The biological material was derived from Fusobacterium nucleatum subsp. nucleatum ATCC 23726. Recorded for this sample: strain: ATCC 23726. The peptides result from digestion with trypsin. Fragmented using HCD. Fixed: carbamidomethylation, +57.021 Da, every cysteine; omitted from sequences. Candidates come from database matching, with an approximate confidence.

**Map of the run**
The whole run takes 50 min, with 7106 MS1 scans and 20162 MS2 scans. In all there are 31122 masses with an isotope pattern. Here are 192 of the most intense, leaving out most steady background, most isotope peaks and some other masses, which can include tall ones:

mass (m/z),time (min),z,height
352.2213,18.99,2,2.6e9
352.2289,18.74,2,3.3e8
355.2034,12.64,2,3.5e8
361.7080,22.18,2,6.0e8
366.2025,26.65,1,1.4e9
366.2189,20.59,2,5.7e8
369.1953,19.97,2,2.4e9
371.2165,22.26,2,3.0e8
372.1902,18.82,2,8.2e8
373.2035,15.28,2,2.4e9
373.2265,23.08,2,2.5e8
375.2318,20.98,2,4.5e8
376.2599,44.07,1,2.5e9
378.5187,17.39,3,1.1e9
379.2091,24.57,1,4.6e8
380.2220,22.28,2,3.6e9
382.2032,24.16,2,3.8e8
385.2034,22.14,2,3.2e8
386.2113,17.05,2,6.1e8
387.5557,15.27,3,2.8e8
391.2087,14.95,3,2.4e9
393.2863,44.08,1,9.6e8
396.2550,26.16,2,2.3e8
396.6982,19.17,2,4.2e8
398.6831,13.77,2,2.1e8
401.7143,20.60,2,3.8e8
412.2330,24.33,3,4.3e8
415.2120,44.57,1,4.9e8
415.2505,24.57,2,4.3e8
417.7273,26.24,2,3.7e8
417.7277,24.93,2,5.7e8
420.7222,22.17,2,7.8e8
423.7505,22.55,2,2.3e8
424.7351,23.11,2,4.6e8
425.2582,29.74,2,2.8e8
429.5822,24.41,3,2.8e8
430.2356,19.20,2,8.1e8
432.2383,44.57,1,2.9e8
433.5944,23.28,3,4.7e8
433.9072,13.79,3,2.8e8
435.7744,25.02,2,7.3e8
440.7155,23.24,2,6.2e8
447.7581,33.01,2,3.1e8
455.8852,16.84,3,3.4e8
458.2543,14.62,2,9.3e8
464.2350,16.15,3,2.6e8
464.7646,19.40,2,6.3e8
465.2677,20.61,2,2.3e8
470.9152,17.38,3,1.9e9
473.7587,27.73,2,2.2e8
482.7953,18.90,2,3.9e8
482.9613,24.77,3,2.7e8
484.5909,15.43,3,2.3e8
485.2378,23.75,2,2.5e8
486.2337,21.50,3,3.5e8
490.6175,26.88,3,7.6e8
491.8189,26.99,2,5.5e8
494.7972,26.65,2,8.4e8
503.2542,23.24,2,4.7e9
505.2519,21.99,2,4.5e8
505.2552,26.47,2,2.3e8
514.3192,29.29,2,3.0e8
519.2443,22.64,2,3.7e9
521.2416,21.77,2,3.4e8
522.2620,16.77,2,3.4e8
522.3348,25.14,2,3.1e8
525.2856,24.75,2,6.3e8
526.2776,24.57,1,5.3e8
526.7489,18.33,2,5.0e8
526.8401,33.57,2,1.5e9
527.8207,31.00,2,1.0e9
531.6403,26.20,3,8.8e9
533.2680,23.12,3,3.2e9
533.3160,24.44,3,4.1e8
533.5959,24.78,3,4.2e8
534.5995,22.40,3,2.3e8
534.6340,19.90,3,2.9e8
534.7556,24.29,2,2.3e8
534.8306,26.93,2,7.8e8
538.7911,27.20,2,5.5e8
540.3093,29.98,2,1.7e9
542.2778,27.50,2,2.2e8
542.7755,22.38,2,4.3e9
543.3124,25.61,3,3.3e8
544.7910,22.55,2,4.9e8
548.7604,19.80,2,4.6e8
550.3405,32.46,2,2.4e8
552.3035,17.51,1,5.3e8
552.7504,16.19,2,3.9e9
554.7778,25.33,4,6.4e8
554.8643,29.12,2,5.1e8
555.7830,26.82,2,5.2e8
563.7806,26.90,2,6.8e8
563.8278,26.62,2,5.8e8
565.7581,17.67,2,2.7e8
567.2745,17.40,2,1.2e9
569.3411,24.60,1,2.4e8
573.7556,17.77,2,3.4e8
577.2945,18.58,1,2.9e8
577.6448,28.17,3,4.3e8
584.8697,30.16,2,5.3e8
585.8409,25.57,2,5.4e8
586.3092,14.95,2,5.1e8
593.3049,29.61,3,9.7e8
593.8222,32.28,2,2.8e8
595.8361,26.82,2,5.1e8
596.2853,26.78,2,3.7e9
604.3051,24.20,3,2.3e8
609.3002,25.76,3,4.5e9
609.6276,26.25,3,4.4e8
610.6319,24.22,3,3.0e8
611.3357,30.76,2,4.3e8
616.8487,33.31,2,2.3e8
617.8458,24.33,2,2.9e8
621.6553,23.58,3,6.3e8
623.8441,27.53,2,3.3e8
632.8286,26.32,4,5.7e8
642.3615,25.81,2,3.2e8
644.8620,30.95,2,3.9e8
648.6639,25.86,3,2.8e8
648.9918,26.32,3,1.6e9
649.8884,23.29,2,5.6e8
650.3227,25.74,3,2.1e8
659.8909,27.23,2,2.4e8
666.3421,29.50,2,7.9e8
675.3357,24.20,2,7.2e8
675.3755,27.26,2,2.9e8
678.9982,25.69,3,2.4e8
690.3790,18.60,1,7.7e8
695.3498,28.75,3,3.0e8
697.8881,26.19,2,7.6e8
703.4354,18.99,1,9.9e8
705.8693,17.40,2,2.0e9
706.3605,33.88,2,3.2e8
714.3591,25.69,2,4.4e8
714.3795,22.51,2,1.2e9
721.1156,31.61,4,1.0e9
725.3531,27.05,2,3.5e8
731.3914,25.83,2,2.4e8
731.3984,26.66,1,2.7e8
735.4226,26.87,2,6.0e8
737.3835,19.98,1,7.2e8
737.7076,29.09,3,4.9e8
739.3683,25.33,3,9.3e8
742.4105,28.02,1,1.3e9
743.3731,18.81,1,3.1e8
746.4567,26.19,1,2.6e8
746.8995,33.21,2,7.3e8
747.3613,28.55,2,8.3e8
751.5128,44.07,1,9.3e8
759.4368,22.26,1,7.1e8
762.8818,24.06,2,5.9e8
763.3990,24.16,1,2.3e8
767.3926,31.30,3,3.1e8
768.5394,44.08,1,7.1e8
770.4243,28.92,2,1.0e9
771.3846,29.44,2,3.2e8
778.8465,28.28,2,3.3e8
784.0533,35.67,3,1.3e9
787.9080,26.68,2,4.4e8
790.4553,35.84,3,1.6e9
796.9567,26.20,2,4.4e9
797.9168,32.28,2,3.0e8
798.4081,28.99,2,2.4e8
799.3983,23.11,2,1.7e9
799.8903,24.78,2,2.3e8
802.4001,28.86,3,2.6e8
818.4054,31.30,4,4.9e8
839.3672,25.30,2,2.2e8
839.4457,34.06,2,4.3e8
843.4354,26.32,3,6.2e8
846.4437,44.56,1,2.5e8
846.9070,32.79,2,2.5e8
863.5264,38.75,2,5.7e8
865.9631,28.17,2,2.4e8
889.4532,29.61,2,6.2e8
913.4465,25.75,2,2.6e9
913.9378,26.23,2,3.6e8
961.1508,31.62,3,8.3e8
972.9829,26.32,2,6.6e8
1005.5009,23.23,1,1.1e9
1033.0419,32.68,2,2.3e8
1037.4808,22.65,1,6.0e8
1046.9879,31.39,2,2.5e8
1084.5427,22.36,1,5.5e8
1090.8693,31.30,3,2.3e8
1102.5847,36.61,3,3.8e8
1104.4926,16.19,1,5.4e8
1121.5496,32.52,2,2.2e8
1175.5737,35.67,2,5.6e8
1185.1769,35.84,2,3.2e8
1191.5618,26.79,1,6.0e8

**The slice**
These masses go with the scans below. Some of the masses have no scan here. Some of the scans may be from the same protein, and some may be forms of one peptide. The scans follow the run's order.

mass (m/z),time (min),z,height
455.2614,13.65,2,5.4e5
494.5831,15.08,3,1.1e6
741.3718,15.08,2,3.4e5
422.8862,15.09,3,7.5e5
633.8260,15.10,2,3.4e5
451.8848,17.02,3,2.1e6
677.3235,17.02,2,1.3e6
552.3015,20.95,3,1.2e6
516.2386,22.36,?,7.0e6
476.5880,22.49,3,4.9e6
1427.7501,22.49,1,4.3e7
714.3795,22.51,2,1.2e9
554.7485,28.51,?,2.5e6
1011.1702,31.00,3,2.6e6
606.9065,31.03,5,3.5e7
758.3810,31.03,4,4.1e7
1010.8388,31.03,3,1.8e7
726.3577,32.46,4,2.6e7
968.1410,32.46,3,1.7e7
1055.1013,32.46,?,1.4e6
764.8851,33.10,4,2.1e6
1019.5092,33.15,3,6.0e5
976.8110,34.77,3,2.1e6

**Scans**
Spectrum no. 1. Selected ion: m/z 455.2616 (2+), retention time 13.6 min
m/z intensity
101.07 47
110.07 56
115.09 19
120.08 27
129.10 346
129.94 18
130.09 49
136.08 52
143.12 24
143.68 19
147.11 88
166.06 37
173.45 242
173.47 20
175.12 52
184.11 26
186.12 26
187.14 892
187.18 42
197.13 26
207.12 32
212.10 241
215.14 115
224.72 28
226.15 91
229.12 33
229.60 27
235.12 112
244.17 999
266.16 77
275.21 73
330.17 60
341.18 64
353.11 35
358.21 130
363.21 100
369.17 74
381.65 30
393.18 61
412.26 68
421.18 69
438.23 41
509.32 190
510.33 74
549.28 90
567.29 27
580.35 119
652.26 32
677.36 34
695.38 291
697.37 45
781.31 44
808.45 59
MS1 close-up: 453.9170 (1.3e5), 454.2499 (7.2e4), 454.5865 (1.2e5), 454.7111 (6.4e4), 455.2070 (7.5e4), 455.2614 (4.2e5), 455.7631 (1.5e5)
Peak assignments: {"y1 +K": 147.11, "y2 +K": 275.21, "y3 +H": 412.26, "y4 +P": 509.32, "y5 +A": 580.35, "y6 +D": 695.38, "b2 +TL": 215.14, "b3 +D": 330.17, "y1-H2O": 129.10, "y1-NH3": 130.09, "y6-H2O": 677.36, "b2-H2O": 197.13, "a2": 187.14, "internal PHK": 363.21, "internal DAPH": 421.18, "imm. H": 110.07}
Ranking: {"TLDAPHKK": "99%"}

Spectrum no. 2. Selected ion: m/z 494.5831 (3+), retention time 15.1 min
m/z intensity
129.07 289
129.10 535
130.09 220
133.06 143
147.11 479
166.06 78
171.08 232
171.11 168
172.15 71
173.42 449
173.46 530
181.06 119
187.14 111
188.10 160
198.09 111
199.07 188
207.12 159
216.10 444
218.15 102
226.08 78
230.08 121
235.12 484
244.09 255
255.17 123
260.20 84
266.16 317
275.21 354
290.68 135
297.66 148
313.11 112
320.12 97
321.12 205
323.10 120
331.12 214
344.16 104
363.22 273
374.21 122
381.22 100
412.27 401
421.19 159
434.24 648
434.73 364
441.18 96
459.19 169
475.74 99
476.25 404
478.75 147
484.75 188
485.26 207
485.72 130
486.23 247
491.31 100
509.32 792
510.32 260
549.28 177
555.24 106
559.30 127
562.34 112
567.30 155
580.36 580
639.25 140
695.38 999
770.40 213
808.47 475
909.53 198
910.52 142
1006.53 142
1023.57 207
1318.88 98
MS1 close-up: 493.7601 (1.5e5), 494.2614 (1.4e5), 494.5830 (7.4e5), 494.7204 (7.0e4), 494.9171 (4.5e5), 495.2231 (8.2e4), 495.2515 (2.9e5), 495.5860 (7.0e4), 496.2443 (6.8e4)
Against scan 1, this peptide measures about 572.22 Da heavier. Shared peaks include that scan's y1, y2, y3, y4, y5 and y6.
Peak assignments: {"y1 +K": 147.11, "y2 +K": 275.21, "y3 +H": 412.27, "y4 +P": 509.32, "y4²⁺": 255.17, "y5 +A": 580.36, "y5²⁺": 290.68, "y6 +D": 695.38, "y7 +L": 808.47, "y9 +NT": 1023.57, "b2 +TN": 216.10, "b3 +D": 331.12, "b4 +Q": 459.19, "y1-H2O": 129.10, "y1-NH3": 130.09, "y4-H2O": 491.31, "y9-NH3": 1006.53, "y10-H2O²⁺": 567.30, "b2-H2O": 198.09, "b2-NH3": 199.07, "b3-H2O": 313.11, "a2": 188.10, "internal QNT": 344.16, "internal PHK": 363.22}
Ranking: {"TNDQNTLDAPHKK": "99%"}

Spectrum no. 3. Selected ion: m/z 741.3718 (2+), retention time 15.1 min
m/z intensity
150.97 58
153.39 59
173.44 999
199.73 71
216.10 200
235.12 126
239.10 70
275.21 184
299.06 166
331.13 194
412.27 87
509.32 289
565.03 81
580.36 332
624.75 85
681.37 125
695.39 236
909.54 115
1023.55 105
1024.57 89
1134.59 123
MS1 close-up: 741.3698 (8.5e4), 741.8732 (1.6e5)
The same neutral mass as scan 2, at another charge and at about the same time. Shared peaks include scan 2's b2, b3, y2, y3, y4, y5 and y6.
Peak assignments: {"y2 +KK": 275.21, "y3 +H": 412.27, "y4 +P": 509.32, "y5 +A": 580.36, "y6 +D": 695.39, "b2 +TN": 216.10, "b3 +D": 331.13, "y10-NH3": 1134.59, "internal PH": 235.12}
Ranking: {"TNDQNTLDAPHKK": "99%"}

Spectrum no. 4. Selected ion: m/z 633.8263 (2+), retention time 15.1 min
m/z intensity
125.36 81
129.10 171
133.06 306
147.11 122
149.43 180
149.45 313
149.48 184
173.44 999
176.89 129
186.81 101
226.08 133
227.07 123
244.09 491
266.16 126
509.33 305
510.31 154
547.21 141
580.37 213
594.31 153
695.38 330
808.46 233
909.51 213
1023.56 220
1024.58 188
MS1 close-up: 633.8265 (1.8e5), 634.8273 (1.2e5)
Against scan 2, the neutral mass is about 215.09 Da lighter. The two peak together, so the shorter may have broken off the longer in the ion source. Shared peaks include scan 2's y1, y4, y5, y6, y7 and y9. Shifted by that mass: scan 2's b4 to 244.09 (b2 here).
Peak assignments: {"y1 +K": 147.11, "y4 +PHK": 509.33, "y5 +A": 580.37, "y6 +D": 695.38, "y7 +L": 808.46, "y8 +T": 909.51, "y9 +N": 1023.56, "b2 +DQ": 244.09, "y1-H2O": 129.10, "b2-H2O": 226.08, "b2-NH3": 227.07, "internal HK": 266.16}
Ranking: {"DQNTLDAPHKK": "99%"}

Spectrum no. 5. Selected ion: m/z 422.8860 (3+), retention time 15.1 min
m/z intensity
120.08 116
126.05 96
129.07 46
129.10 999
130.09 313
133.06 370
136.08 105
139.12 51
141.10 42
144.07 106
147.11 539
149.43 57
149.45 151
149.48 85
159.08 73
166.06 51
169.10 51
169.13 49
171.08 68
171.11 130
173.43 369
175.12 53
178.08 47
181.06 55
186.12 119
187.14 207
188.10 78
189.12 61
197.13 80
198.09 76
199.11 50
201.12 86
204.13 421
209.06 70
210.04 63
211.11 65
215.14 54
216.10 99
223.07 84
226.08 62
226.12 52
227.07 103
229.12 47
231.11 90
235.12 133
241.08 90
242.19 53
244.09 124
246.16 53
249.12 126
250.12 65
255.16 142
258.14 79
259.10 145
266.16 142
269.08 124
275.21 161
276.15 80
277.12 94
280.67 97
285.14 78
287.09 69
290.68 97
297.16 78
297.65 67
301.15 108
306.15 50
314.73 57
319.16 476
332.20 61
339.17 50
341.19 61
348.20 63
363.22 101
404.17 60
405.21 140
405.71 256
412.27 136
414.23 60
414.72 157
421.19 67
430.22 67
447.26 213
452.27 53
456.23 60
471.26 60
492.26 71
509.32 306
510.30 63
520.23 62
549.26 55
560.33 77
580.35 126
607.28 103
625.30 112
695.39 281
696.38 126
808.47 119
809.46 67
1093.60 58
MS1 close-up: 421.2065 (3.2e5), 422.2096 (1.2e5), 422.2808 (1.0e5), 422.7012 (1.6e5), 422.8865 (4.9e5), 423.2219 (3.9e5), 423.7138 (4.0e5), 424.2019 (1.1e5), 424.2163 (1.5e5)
The same neutral mass as scan 4, in a different charge state and at about the same time. Recurring here: that scan's b2, y1, y4, y6 and y7.
Peak assignments: {"y1 +K": 147.11, "y2 +K": 275.21, "y3 +H": 412.27, "y4 +P": 509.32, "y4²⁺": 255.16, "y5 +A": 580.35, "y5²⁺": 290.68, "y6 +D": 695.39, "y6²⁺": 348.20, "y7 +L": 808.47, "b2 +DQ": 244.09, "y1-H2O": 129.10, "y1-NH3": 130.09, "b2-H2O": 226.08, "b2-NH3": 227.07, "a2": 216.10}
Ranking: {"DQNTLDAPHKK": "99%"}

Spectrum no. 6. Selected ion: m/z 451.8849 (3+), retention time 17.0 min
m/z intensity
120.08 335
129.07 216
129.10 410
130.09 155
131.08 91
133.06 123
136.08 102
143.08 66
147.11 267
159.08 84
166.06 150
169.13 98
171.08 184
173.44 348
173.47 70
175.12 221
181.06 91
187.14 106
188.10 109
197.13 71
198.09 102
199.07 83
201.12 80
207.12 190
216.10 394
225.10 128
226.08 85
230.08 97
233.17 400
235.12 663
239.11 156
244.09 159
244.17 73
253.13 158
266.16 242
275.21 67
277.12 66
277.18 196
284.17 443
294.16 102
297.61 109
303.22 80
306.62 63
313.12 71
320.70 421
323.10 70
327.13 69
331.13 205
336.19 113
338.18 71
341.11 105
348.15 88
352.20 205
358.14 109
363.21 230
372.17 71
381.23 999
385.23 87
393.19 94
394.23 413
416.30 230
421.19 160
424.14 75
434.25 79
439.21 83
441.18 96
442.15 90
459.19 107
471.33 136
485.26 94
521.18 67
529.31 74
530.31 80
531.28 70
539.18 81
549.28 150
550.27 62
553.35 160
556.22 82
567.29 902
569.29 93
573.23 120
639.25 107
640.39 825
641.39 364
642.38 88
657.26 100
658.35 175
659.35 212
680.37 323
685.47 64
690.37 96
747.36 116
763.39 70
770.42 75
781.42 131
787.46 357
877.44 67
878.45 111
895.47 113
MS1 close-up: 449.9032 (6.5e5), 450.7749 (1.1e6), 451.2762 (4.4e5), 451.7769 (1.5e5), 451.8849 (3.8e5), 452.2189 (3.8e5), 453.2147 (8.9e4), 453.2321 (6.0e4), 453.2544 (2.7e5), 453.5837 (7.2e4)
Against scan 2, the neutral mass is about 128.09 Da lighter. Recurring here: scan 2's b2, b3 and y1. Moved by the same mass: that scan's y3 to 284.17 (y2 here), y4 to 381.23 (y3 here), y6 to 567.29 (y5 here), y7 to 680.37 (y6 here), y9 to 895.47 (y8 here).
Peak assignments: {"y1 +K": 147.11, "y2 +H": 284.17, "y3 +P": 381.23, "y5 +DA": 567.29, "y6 +L": 680.37, "y7 +T": 781.42, "y8 +N": 895.47, "b2 +TN": 216.10, "b3 +D": 331.13, "b5 +QN": 573.23, "y1-H2O": 129.10, "y1-NH3": 130.09, "y2-H2O": 266.16, "y3-H2O": 363.21, "y5-H2O": 549.28, "y8-NH3": 878.45, "b2-H2O": 198.09, "b2-NH3": 199.07, "b3-H2O": 313.12, "b4-NH3": 442.15, "a2": 188.10, "internal DAPH": 421.19}
Ranking: {"TNDQNTLDAPHK": "99%"}

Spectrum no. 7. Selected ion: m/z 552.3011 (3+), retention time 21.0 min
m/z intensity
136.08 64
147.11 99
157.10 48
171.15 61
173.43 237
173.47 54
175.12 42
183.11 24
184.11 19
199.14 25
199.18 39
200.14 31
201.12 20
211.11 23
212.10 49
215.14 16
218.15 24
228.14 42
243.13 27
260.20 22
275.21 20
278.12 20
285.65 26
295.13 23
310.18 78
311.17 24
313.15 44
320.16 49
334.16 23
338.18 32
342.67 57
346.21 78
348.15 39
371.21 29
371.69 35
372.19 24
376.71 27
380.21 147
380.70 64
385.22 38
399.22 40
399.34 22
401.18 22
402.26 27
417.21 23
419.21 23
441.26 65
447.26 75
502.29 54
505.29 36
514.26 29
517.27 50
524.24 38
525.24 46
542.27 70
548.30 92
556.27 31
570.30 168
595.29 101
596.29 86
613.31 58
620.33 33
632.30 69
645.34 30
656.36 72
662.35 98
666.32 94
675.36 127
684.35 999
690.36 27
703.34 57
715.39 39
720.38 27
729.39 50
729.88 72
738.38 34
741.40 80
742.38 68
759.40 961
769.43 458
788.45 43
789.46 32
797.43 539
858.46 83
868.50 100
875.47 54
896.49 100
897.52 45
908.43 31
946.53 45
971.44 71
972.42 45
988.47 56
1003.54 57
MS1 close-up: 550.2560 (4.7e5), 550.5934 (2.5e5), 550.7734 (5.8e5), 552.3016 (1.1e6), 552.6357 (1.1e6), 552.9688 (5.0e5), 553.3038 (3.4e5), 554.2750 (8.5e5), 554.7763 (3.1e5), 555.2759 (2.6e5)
Peak assignments: {"y1 +K": 147.11, "y2 +A": 218.15, "y4 +GA": 346.21, "y5 +T": 447.26, "y6 +T": 548.30, "y7 +N": 662.35, "y8 +P": 759.40, "y8²⁺": 380.21, "y9 +V": 858.46, "b5": 441.26, "b6 +E": 570.30, "b6²⁺": 285.65, "b7 +N": 684.35, "b7²⁺": 342.67, "b8 +I": 797.43, "b8²⁺": 399.22, "b9 +V": 896.49, "y2-H2O": 200.14, "y2-NH3": 201.12, "y8-H2O": 741.40, "y8-NH3": 742.38, "y8-NH3²⁺": 371.69, "b7-H2O": 666.32, "b7-NH3²⁺": 334.16, "a8": 769.43, "a9": 868.50, "internal PN": 212.10, "internal NI": 228.14}
Ranking: {"ARAAAENIVPNTTGAAK": "99%"}

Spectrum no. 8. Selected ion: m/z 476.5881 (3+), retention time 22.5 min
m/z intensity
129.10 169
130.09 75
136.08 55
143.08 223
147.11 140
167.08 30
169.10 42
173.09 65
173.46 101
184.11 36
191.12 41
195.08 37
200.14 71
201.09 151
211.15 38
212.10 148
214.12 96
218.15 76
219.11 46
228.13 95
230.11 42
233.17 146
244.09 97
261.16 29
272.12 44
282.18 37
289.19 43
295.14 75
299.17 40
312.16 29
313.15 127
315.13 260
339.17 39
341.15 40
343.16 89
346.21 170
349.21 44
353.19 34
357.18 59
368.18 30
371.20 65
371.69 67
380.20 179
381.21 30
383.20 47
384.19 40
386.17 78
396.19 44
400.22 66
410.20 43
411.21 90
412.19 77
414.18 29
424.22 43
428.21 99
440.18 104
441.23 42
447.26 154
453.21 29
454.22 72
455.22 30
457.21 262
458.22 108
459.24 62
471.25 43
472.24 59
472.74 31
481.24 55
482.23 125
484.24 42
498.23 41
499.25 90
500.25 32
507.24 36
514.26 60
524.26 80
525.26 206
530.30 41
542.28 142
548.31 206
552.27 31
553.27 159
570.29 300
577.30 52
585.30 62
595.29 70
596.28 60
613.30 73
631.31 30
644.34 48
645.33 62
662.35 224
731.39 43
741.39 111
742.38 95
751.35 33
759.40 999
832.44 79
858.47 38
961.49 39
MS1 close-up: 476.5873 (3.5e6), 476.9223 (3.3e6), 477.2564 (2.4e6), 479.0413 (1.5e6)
Relative to scan 7, this peptide measures about 227.14 Da lighter. Recurring here: scan 7's y2, y4, y5, y6, y7, y8, y8²⁺ and y9. Shifted by that mass: that scan's b5 to 214.12 (b3 here), b6 to 343.16 (b4 here), b7 to 457.21 (b5 here), b8 to 570.29 (b6 here).
Peak assignments: {"y1 +K": 147.11, "y2 +A": 218.15, "y3 +A": 289.19, "y4 +G": 346.21, "y5 +T": 447.26, "y6 +T": 548.31, "y7 +N": 662.35, "y8 +P": 759.40, "y8²⁺": 380.20, "y9 +V": 858.47, "b2 +AA": 143.08, "b3 +A": 214.12, "b4 +E": 343.16, "b5 +N": 457.21, "b6 +I": 570.29, "y1-H2O": 129.10, "y1-NH3": 130.09, "y2-H2O": 200.14, "y6-H2O": 530.30, "y7-H2O": 644.34, "y7-NH3": 645.33, "y8-H2O": 741.39, "y8-NH3": 742.38, "y8-H2O²⁺": 371.20, "y8-NH3²⁺": 371.69, "b5-NH3": 440.18, "b6-H2O": 552.27, "b6-NH3": 553.27, "internal AE-CO": 173.09, "internal PN-CO": 184.11, "internal AE": 201.09, "internal PN": 212.10, "internal NI": 228.13, "internal TGA": 230.11, "internal EN": 244.09, "internal AAE": 272.12, "internal PNT-H2O": 295.14, "internal PNT": 313.15, "internal AEN": 315.13, "internal AAEN": 386.17, "internal AENI": 428.21}
Ranking: {"AAAENIVPNTTGAAK": "99%"}

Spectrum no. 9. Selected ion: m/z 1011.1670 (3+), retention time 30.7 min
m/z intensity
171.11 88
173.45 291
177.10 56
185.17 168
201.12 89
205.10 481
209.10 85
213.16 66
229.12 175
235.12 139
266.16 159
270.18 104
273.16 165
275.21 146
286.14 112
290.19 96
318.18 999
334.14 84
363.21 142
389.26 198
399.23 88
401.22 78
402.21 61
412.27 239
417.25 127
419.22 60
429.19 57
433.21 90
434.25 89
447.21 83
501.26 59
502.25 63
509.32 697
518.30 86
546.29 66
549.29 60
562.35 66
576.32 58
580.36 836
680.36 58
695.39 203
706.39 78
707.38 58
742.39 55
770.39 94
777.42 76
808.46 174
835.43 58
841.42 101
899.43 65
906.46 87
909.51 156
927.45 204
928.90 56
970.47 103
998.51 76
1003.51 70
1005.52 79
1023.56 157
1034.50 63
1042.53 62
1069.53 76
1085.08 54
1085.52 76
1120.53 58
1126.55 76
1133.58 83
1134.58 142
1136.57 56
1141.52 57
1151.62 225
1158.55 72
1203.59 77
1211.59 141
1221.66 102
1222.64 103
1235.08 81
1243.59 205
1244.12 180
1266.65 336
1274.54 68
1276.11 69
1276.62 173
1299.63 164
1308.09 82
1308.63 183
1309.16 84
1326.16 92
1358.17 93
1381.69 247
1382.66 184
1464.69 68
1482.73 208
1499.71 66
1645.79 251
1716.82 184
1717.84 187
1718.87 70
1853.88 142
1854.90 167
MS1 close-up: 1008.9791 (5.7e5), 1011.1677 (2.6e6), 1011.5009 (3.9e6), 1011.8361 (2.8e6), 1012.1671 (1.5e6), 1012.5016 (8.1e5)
Relative to scan 3, this peptide measures about 1549.75 Da heavier. The peaks in common include scan 3's y2, y3, y4, y5 and y6.
Peak assignments: {"y2 +KK": 275.21, "y3 +H": 412.27, "y4 +P": 509.32, "y5 +A": 580.36, "y6 +D": 695.39, "y7 +L": 808.46, "y8 +T": 909.51, "y9 +N": 1023.56, "y10 +Q": 1151.62, "y10²⁺": 576.32, "y11 +D": 1266.65, "y12 +N(deam)": 1381.69, "y13 +T": 1482.73, "y14 +Y": 1645.79, "y15 +A": 1716.82, "y16 +H": 1853.88, "y16²⁺": 927.45, "y18²⁺ +TI": 1034.50, "y20²⁺ +M(ox)T": 1158.55, "y22²⁺ +GL": 1243.59, "b2 +FG": 205.10, "b3 +I": 318.18, "b4 +V": 417.25, "b5 +E": 546.29, "y10-NH3": 1134.58, "y13-H2O": 1464.69, "y20-CH4SO²⁺": 1126.55, "y22-NH3²⁺": 1235.08, "y23-NH3²⁺": 1299.63, "a2": 177.10, "a3": 290.19, "a4": 389.26, "a5": 518.30, "internal GI": 171.11, "internal IV-CO": 185.17, "internal VE-CO": 201.12, "internal HA": 209.10, "internal IV": 213.16, "internal VE": 229.12, "internal PH": 235.12, "internal HK": 266.16, "internal GIV": 270.18, "internal VEG": 286.14, "internal PHK": 363.21, "internal GIVE": 399.23, "internal APHK": 434.25}
Ranking: {"FGIVEGLM(ox)TTIHAYTN(deam)DQNTLDAPHKK": "99%"}

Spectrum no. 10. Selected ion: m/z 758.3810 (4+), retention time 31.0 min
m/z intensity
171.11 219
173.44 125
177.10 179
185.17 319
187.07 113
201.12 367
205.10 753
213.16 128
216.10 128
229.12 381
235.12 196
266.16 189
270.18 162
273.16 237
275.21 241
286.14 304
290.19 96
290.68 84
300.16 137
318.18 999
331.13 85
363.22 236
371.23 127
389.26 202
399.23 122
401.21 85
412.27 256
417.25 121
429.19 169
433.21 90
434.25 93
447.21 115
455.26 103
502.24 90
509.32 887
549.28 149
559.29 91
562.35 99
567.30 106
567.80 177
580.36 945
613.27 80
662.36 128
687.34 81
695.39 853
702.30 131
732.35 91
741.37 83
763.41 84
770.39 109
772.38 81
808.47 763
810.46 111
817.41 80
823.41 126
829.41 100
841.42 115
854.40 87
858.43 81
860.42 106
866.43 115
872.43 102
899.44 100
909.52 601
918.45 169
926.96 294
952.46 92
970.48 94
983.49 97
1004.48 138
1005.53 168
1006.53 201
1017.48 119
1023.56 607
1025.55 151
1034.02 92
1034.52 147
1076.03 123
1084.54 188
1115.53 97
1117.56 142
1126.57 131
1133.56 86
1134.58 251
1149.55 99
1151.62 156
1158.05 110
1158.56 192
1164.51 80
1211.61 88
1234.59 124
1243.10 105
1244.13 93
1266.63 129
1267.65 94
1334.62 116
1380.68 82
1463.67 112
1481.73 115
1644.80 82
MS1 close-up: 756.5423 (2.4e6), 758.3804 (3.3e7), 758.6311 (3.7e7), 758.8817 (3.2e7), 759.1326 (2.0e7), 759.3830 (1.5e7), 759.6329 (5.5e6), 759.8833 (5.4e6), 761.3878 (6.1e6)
Relative to scan 9, the neutral mass is about 0.98 Da lighter. Recurring here: that scan's y4, y5, y6, y7, y8, y9, y10 and y11. Shifted by that mass, divided by the ion's charge: scan 9's y12 to 1380.68, y13 to 1481.73, y14 to 1644.80, y16²⁺ to 926.96, y18²⁺ to 1034.02.
Peak assignments: {"y2 +KK": 275.21, "y3 +H": 412.27, "y4 +P": 509.32, "y5 +A": 580.36, "y5²⁺": 290.68, "y6 +D": 695.39, "y7 +L": 808.47, "y8 +T": 909.52, "y8²⁺": 455.26, "y9 +N": 1023.56, "y10 +Q": 1151.62, "y11 +D": 1266.63, "y12 +N": 1380.68, "y13 +T": 1481.73, "y13²⁺": 741.37, "y14 +Y": 1644.80, "y15²⁺ +A": 858.43, "y16²⁺ +H": 926.96, "y17²⁺ +I": 983.49, "y18²⁺ +T": 1034.02, "y19²⁺ +T": 1084.54, "y20²⁺ +M(ox)": 1158.05, "y20³⁺": 772.38, "y22²⁺ +GL": 1243.10, "b2 +FG": 205.10, "b3 +I": 318.18, "b4 +V": 417.25, "b18²⁺": 1004.48, "y9-NH3": 1006.53, "y10-NH3": 1134.58, "y10-H2O²⁺": 567.30, "y10-NH3²⁺": 567.80, "y16-NH3²⁺": 918.45, "y19-NH3²⁺": 1076.03, "y20-NH3²⁺": 1149.55, "y22-NH3²⁺": 1234.59, "a2": 177.10, "a3": 290.19, "a4": 389.26, "internal GI": 171.11, "internal IV-CO": 185.17, "internal EG": 187.07, "internal VE-CO": 201.12, "internal IV": 213.16, "internal TN": 216.10, "internal VE": 229.12, "internal PH": 235.12, "internal HK": 266.16, "internal GIV": 270.18, "internal VEG": 286.14, "internal EGL": 300.16, "internal TND": 331.13, "internal PHK": 363.22, "internal GIVE": 399.23, "internal APHK": 434.25, "y18²⁺ iso1": 1034.52}
Ranking: {"FGIVEGLM(ox)TTIHAYTNDQNTLDAPHKK": "99%"}

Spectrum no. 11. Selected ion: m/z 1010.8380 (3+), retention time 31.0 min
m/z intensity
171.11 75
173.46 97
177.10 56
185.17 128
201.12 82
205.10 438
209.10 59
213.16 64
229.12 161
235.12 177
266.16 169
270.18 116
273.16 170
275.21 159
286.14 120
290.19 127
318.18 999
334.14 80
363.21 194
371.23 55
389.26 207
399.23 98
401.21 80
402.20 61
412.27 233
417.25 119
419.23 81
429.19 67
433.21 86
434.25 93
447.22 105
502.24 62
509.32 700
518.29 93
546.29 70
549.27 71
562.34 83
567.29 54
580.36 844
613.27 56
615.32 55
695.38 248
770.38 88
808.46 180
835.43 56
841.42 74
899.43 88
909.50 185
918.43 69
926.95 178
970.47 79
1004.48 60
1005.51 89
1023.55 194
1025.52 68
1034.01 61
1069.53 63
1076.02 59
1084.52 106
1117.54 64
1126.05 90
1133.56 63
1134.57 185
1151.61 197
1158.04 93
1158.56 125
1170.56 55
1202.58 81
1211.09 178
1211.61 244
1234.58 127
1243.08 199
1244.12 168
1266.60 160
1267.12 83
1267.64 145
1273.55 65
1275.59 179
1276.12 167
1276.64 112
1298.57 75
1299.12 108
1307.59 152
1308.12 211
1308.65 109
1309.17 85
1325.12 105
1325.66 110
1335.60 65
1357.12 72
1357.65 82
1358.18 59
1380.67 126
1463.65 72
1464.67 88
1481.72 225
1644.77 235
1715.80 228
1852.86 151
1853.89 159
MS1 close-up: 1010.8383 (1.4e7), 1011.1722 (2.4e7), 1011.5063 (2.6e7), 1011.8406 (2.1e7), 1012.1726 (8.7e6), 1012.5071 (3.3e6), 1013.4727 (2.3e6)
Same neutral mass as scan 10, in a different charge state and at about the same time. Shared peaks include that scan's y12, y13, y14, y16²⁺, y18²⁺, y19²⁺, y20²⁺ and y22²⁺.
Peak assignments: {"y2 +KK": 275.21, "y3 +H": 412.27, "y4 +P": 509.32, "y5 +A": 580.36, "y6 +D": 695.38, "y7 +L": 808.46, "y8 +T": 909.50, "y9 +N": 1023.55, "y10 +Q": 1151.61, "y12 +ND": 1380.67, "y13 +T": 1481.72, "y14 +Y": 1644.77, "y15 +A": 1715.80, "y16 +H": 1852.86, "y16²⁺": 926.95, "y18²⁺ +TI": 1034.01, "y19²⁺ +T": 1084.52, "y20²⁺ +M(ox)": 1158.04, "y22²⁺ +GL": 1243.08, "b2 +FG": 205.10, "b3 +I": 318.18, "b4 +V": 417.25, "b5 +E": 546.29, "b18²⁺": 1004.48, "y10-NH3": 1134.57, "y13-NH3": 1464.67, "y16-NH3²⁺": 918.43, "y18-NH3²⁺": 1025.52, "y19-NH3²⁺": 1076.02, "y20-CH4SO²⁺": 1126.05, "y22-NH3²⁺": 1234.58, "y23-NH3²⁺": 1299.12, "a2": 177.10, "a3": 290.19, "a5": 518.29, "internal GI": 171.11, "internal IV-CO": 185.17, "internal VE-CO": 201.12, "internal HA": 209.10, "internal IV": 213.16, "internal VE": 229.12, "internal PH": 235.12, "internal HK": 266.16, "internal GIV": 270.18, "internal APHK": 434.25}
Ranking: {"FGIVEGLM(ox)TTIHAYTNDQNTLDAPHKK": "99%"}

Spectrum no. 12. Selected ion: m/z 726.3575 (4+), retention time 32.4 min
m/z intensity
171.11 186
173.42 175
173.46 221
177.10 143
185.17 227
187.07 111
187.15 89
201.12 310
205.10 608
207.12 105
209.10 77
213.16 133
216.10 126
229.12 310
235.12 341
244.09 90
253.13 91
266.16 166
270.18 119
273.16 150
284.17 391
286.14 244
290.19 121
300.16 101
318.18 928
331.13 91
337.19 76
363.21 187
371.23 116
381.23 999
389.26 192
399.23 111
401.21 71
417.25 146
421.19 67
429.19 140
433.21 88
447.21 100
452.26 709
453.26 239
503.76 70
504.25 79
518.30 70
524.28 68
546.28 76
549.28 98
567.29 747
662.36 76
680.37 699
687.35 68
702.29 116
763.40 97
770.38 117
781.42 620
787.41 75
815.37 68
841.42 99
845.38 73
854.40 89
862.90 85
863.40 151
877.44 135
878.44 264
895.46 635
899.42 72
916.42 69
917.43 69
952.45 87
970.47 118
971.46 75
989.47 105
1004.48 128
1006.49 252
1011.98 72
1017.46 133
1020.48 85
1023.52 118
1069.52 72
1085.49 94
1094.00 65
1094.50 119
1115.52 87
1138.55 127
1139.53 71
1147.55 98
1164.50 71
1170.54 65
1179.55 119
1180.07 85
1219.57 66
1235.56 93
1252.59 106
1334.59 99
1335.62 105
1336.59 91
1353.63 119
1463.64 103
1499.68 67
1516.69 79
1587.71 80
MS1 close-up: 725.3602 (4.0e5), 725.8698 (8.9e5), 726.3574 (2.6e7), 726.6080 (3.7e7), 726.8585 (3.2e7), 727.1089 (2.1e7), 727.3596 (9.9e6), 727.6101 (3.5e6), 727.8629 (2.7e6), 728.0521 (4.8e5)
Against scan 11, the neutral mass is about 128.09 Da lighter. The peaks in common include that scan's b2, b3, b4, b5 and b18²⁺. Moved by the same mass: that scan's y3 to 284.17 (y2 here), y4 to 381.23 (y3 here), y5 to 452.26 (y4 here), y6 to 567.29 (y5 here), y7 to 680.37 (y6 here).
Peak assignments: {"y2 +HK": 284.17, "y3 +P": 381.23, "y4 +A": 452.26, "y5 +D": 567.29, "y6 +L": 680.37, "y7 +T": 781.42, "y8 +N": 895.46, "y9 +Q": 1023.52, "y10 +D": 1138.55, "y11 +N": 1252.59, "y12 +T": 1353.63, "y13 +Y": 1516.69, "y15²⁺ +HA": 862.90, "y18²⁺ +TTI": 1020.48, "y19²⁺ +M(ox)": 1094.00, "b2 +FG": 205.10, "b3 +I": 318.18, "b4 +V": 417.25, "b5 +E": 546.28, "b18²⁺": 1004.48, "y3-H2O": 363.21, "y5-H2O": 549.28, "y6-H2O": 662.36, "y7-H2O": 763.40, "y8-H2O": 877.44, "y8-NH3": 878.44, "y9-NH3": 1006.49, "y9-NH3²⁺": 503.76, "y11-NH3": 1235.56, "y12-H2O": 1335.62, "y12-NH3": 1336.59, "y13-NH3": 1499.68, "y15-NH3²⁺": 854.40, "y18-NH3²⁺": 1011.98, "y19-NH3²⁺": 1085.49, "y21-NH3²⁺": 1170.54, "a2": 177.10, "a3": 290.19, "a4": 389.26, "a5": 518.30, "internal GI": 171.11, "internal IV-CO": 185.17, "internal EG": 187.07, "internal VE-CO": 201.12, "internal PH-CO": 207.12, "internal HA": 209.10, "internal IV": 213.16, "internal TN": 216.10, "internal VE": 229.12, "internal PH": 235.12, "internal GIV": 270.18, "internal VEG": 286.14, "internal EGL": 300.16, "y15²⁺ iso1": 863.40, "y19²⁺ iso1": 1094.50}
Ranking: {"FGIVEGLM(ox)TTIHAYTNDQNTLDAPHK": "99%"}

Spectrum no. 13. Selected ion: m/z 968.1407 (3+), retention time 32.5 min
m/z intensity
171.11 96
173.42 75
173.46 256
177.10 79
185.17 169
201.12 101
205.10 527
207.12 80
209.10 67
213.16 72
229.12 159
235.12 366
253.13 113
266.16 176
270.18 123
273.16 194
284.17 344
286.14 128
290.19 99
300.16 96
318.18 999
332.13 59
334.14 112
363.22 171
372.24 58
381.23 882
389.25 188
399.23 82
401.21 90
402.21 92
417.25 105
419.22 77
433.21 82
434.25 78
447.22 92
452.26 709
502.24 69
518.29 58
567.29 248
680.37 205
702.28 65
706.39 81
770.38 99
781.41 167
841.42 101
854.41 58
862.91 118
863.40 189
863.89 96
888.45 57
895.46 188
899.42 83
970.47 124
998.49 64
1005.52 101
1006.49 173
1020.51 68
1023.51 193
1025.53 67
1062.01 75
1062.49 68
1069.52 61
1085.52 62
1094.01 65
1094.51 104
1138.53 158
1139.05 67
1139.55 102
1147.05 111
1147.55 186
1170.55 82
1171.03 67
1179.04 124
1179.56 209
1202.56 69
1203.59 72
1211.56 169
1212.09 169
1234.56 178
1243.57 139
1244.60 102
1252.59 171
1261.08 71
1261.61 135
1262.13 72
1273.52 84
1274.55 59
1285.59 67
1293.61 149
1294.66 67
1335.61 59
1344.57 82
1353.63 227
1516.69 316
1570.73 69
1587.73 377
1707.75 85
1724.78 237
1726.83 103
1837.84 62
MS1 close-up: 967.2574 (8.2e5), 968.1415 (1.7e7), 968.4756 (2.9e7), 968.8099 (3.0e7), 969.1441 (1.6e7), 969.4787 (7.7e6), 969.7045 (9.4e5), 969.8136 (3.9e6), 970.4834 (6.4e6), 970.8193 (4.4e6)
The same neutral mass as scan 12, at another charge and at about the same time. The peaks in common include scan 12's y8, y9, y10, y11, y12, y13, y15²⁺ and y19²⁺.
Peak assignments: {"y2 +HK": 284.17, "y3 +P": 381.23, "y4 +A": 452.26, "y5 +D": 567.29, "y6 +L": 680.37, "y7 +T": 781.41, "y8 +N": 895.46, "y9 +Q": 1023.51, "y10 +D": 1138.53, "y11 +N": 1252.59, "y12 +T": 1353.63, "y13 +Y": 1516.69, "y14 +A": 1587.73, "y15 +H": 1724.78, "y15²⁺": 862.91, "y18²⁺ +TTI": 1020.51, "y19²⁺ +M(ox)": 1094.01, "y21²⁺ +GL": 1179.04, "y22²⁺ +E": 1243.57, "b2 +FG": 205.10, "b3 +I": 318.18, "b4 +V": 417.25, "b23²⁺": 1261.61, "y2-H2O": 266.16, "y3-H2O": 363.22, "y9-H2O": 1005.52, "y9-NH3": 1006.49, "y11-H2O": 1234.56, "y12-H2O": 1335.61, "y14-NH3": 1570.73, "y15-NH3": 1707.75, "y15-NH3²⁺": 854.41, "y19-CH4SO²⁺": 1062.01, "y19-NH3²⁺": 1085.52, "y21-NH3²⁺": 1170.55, "a2": 177.10, "a3": 290.19, "a4": 389.25, "internal GI": 171.11, "internal IV-CO": 185.17, "internal VE-CO": 201.12, "internal PH-CO": 207.12, "internal HA": 209.10, "internal IV": 213.16, "internal VE": 229.12, "internal PH": 235.12, "internal GIV": 270.18, "internal VEG": 286.14, "internal EGL": 300.16, "y15²⁺ iso1": 863.40, "y19²⁺ iso1": 1094.51}
Ranking: {"FGIVEGLM(ox)TTIHAYTNDQNTLDAPHK": "99%"}

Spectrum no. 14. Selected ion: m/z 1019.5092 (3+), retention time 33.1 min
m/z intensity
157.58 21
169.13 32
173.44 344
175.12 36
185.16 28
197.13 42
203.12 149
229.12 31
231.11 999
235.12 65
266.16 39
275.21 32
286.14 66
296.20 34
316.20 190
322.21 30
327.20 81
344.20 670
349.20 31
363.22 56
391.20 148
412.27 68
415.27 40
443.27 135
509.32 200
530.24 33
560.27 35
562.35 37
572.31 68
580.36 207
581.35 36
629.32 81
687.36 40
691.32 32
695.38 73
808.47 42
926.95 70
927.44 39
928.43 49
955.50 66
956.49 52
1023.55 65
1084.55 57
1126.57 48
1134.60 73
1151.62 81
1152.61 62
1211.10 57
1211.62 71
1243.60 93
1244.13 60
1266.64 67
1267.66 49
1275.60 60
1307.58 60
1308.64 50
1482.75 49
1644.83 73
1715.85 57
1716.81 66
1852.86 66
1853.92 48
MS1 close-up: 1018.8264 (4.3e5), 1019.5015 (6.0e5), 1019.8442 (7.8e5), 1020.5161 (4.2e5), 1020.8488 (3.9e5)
Relative to scan 10, the neutral mass is about 26.01 Da heavier. The peaks in common include scan 10's y6, y7, y9, y10, y11, y14, y16²⁺ and y19²⁺. Moved by the same mass: that scan's b2 to 231.11, b3 to 344.20, b4 to 443.27.
Peak assignments: {"y2 +KK": 275.21, "y3 +H": 412.27, "y4 +P": 509.32, "y5 +A": 580.36, "y6 +D": 695.38, "y7 +L": 808.47, "y9 +NT": 1023.55, "y10 +Q": 1151.62, "y11 +D": 1266.64, "y14 +YTN": 1644.83, "y15 +A": 1715.85, "y16 +H": 1852.86, "y16²⁺": 926.95, "y19²⁺ +TTI": 1084.55, "b2 +(+26)-FG": 231.11, "b3 +I": 344.20, "b4 +V": 443.27, "b5 +E": 572.31, "b6 +G": 629.32, "y10-NH3": 1134.60, "a2": 203.12, "a3": 316.20, "a4": 415.27, "internal VE": 229.12, "internal PH": 235.12, "internal HK": 266.16, "internal VEG": 286.14, "internal PHK": 363.22}
Ranking: {"(+26)-FGIVEGLM(ox)TTIHAYTNDQNTLDAPHKK": "90%"}

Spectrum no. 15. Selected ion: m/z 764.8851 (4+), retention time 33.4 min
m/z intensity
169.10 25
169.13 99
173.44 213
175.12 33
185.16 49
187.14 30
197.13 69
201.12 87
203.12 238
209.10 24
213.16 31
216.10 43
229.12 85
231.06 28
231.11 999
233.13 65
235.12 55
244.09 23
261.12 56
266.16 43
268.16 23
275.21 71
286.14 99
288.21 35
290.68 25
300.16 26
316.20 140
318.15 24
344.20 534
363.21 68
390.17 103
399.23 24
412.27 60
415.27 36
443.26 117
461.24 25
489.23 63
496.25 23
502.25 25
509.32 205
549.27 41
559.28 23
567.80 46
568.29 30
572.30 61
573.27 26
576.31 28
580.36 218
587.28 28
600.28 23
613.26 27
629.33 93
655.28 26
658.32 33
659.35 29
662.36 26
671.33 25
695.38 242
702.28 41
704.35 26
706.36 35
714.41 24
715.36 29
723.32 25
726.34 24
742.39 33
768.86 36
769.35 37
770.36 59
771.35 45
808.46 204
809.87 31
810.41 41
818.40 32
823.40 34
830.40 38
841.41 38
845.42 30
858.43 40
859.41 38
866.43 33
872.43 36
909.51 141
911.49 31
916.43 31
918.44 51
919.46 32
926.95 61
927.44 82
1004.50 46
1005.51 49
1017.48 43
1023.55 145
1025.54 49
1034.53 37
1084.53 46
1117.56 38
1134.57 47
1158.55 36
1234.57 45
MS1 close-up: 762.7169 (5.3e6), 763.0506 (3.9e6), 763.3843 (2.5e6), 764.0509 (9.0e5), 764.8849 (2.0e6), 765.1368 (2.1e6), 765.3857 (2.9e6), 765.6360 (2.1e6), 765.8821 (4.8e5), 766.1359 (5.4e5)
The same neutral mass as scan 14, in a different charge state and at about the same time. Shared peaks include scan 14's y3, y4, y5, y6, y7, y9, y16²⁺ and y19²⁺.
Peak assignments: {"y2 +KK": 275.21, "y3 +H": 412.27, "y4 +P": 509.32, "y5 +A": 580.36, "y5²⁺": 290.68, "y6 +D": 695.38, "y7 +L": 808.46, "y8 +T": 909.51, "y9 +N": 1023.55, "y10²⁺ +Q": 576.31, "y15²⁺": 858.43, "y16²⁺ +H": 926.95, "y19²⁺ +TTI": 1084.53, "b2 +(+26)-FG": 231.11, "b3 +I": 344.20, "b4 +V": 443.26, "b5 +E": 572.30, "b6 +G": 629.33, "b18²⁺": 1017.48, "y10-NH3": 1134.57, "y10-NH3²⁺": 567.80, "y16-NH3²⁺": 918.44, "y22-NH3²⁺": 1234.57, "a2": 203.12, "a3": 316.20, "a4": 415.27, "internal IV-CO": 185.16, "internal VE-CO": 201.12, "internal HA": 209.10, "internal IV": 213.16, "internal TN": 216.10, "internal VE": 229.12, "internal PH": 235.12, "internal DQ": 244.09, "internal LM(ox)": 261.12, "internal HK": 266.16, "internal VEG": 286.14, "internal EGL": 300.16, "internal GLM(ox)": 318.15, "internal PHK": 363.21, "internal GIVE": 399.23}
Ranking: {"(+26)-FGIVEGLM(ox)TTIHAYTNDQNTLDAPHKK": "90%"}

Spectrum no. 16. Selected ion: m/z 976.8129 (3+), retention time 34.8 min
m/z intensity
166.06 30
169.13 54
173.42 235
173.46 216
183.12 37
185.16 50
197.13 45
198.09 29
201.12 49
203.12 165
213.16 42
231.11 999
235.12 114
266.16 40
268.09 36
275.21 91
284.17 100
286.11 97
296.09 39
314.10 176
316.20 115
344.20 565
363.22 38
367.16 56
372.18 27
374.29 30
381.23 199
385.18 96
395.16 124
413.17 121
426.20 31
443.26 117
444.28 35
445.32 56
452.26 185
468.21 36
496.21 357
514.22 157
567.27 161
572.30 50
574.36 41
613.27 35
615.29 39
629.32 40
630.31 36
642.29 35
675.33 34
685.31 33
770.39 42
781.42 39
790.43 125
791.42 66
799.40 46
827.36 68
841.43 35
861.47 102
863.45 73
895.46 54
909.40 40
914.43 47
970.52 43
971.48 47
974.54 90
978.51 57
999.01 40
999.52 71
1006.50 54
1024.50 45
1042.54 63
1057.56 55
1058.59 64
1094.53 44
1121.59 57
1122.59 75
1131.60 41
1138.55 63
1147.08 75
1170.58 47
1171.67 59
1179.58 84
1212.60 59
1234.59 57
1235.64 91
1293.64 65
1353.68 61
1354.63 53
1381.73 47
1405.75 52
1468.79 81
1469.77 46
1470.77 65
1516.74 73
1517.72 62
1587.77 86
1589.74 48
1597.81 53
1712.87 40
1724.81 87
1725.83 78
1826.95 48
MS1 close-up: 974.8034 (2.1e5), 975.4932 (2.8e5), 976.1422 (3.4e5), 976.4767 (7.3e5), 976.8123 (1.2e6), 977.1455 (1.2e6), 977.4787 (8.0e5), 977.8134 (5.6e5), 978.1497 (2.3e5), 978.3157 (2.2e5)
Compared with scan 12, the neutral mass is about 26.02 Da heavier. The peaks in common include scan 12's y2, y3, y4, y7, y8 and y10. Shifted by that mass: that scan's b2 to 231.11, b3 to 344.20, b4 to 443.26, b5 to 572.30.
Peak assignments: {"y2 +HK": 284.17, "y3 +P": 381.23, "y4 +A": 452.26, "y7 +TLD": 781.42, "y8 +N": 895.46, "y10 +DQ": 1138.55, "y14": 1587.77, "y15 +H": 1724.81, "b2 +(+26)-FG": 231.11, "b3 +I": 344.20, "b4 +V": 443.26, "b5 +E": 572.30, "b6 +G": 629.32, "y9-NH3": 1006.50, "y11-H2O": 1234.59, "a2": 203.12, "a3": 316.20}
Ranking: {"(+26)-FGIVEGLM(ox)TTIHAYTNDQNTLDAPHK": "90%"}

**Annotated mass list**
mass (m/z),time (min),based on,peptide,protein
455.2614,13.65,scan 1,TLDAPHKK,gap
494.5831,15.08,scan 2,TNDQNTLDAPHKK,gap
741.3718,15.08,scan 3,TNDQNTLDAPHKK,gap
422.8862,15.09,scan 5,DQNTLDAPHKK,gap
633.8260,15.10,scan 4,DQNTLDAPHKK,gap
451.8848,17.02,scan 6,TNDQNTLDAPHK,gap
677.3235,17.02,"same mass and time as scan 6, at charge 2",TNDQNTLDAPHK,gap
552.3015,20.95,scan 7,ARAAAENIVPNTTGAAK,gap
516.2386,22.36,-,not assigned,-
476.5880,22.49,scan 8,AAAENIVPNTTGAAK,gap
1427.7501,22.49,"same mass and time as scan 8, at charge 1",AAAENIVPNTTGAAK,gap
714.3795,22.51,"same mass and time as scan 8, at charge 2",AAAENIVPNTTGAAK,gap
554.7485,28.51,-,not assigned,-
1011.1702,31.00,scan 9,FGIVEGLM(ox)TTIHAYTN(deam)DQNTLDAPHKK,gap
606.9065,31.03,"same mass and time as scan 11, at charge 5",FGIVEGLM(ox)TTIHAYTNDQNTLDAPHKK,gap
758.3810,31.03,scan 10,FGIVEGLM(ox)TTIHAYTNDQNTLDAPHKK,gap
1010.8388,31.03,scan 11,FGIVEGLM(ox)TTIHAYTNDQNTLDAPHKK,gap
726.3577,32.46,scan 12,FGIVEGLM(ox)TTIHAYTNDQNTLDAPHK,gap
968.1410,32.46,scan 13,FGIVEGLM(ox)TTIHAYTNDQNTLDAPHK,gap
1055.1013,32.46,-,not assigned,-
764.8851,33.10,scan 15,(+26)-FGIVEGLM(ox)TTIHAYTNDQNTLDAPHKK,gap
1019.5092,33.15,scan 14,(+26)-FGIVEGLM(ox)TTIHAYTNDQNTLDAPHKK,gap
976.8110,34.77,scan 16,(+26)-FGIVEGLM(ox)TTIHAYTNDQNTLDAPHK,gap

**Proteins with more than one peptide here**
- Scans 1, 2, 3, 4, 5, 6, 7, 8, 9, 10, 11, 12, 13, 14, 15 and 16: 8 peptides of Glyceraldehyde-3-phosphate dehydrogenase (gap, D5RAR0). These scans cover residues 167-193 and 199-215 of its 335 residues.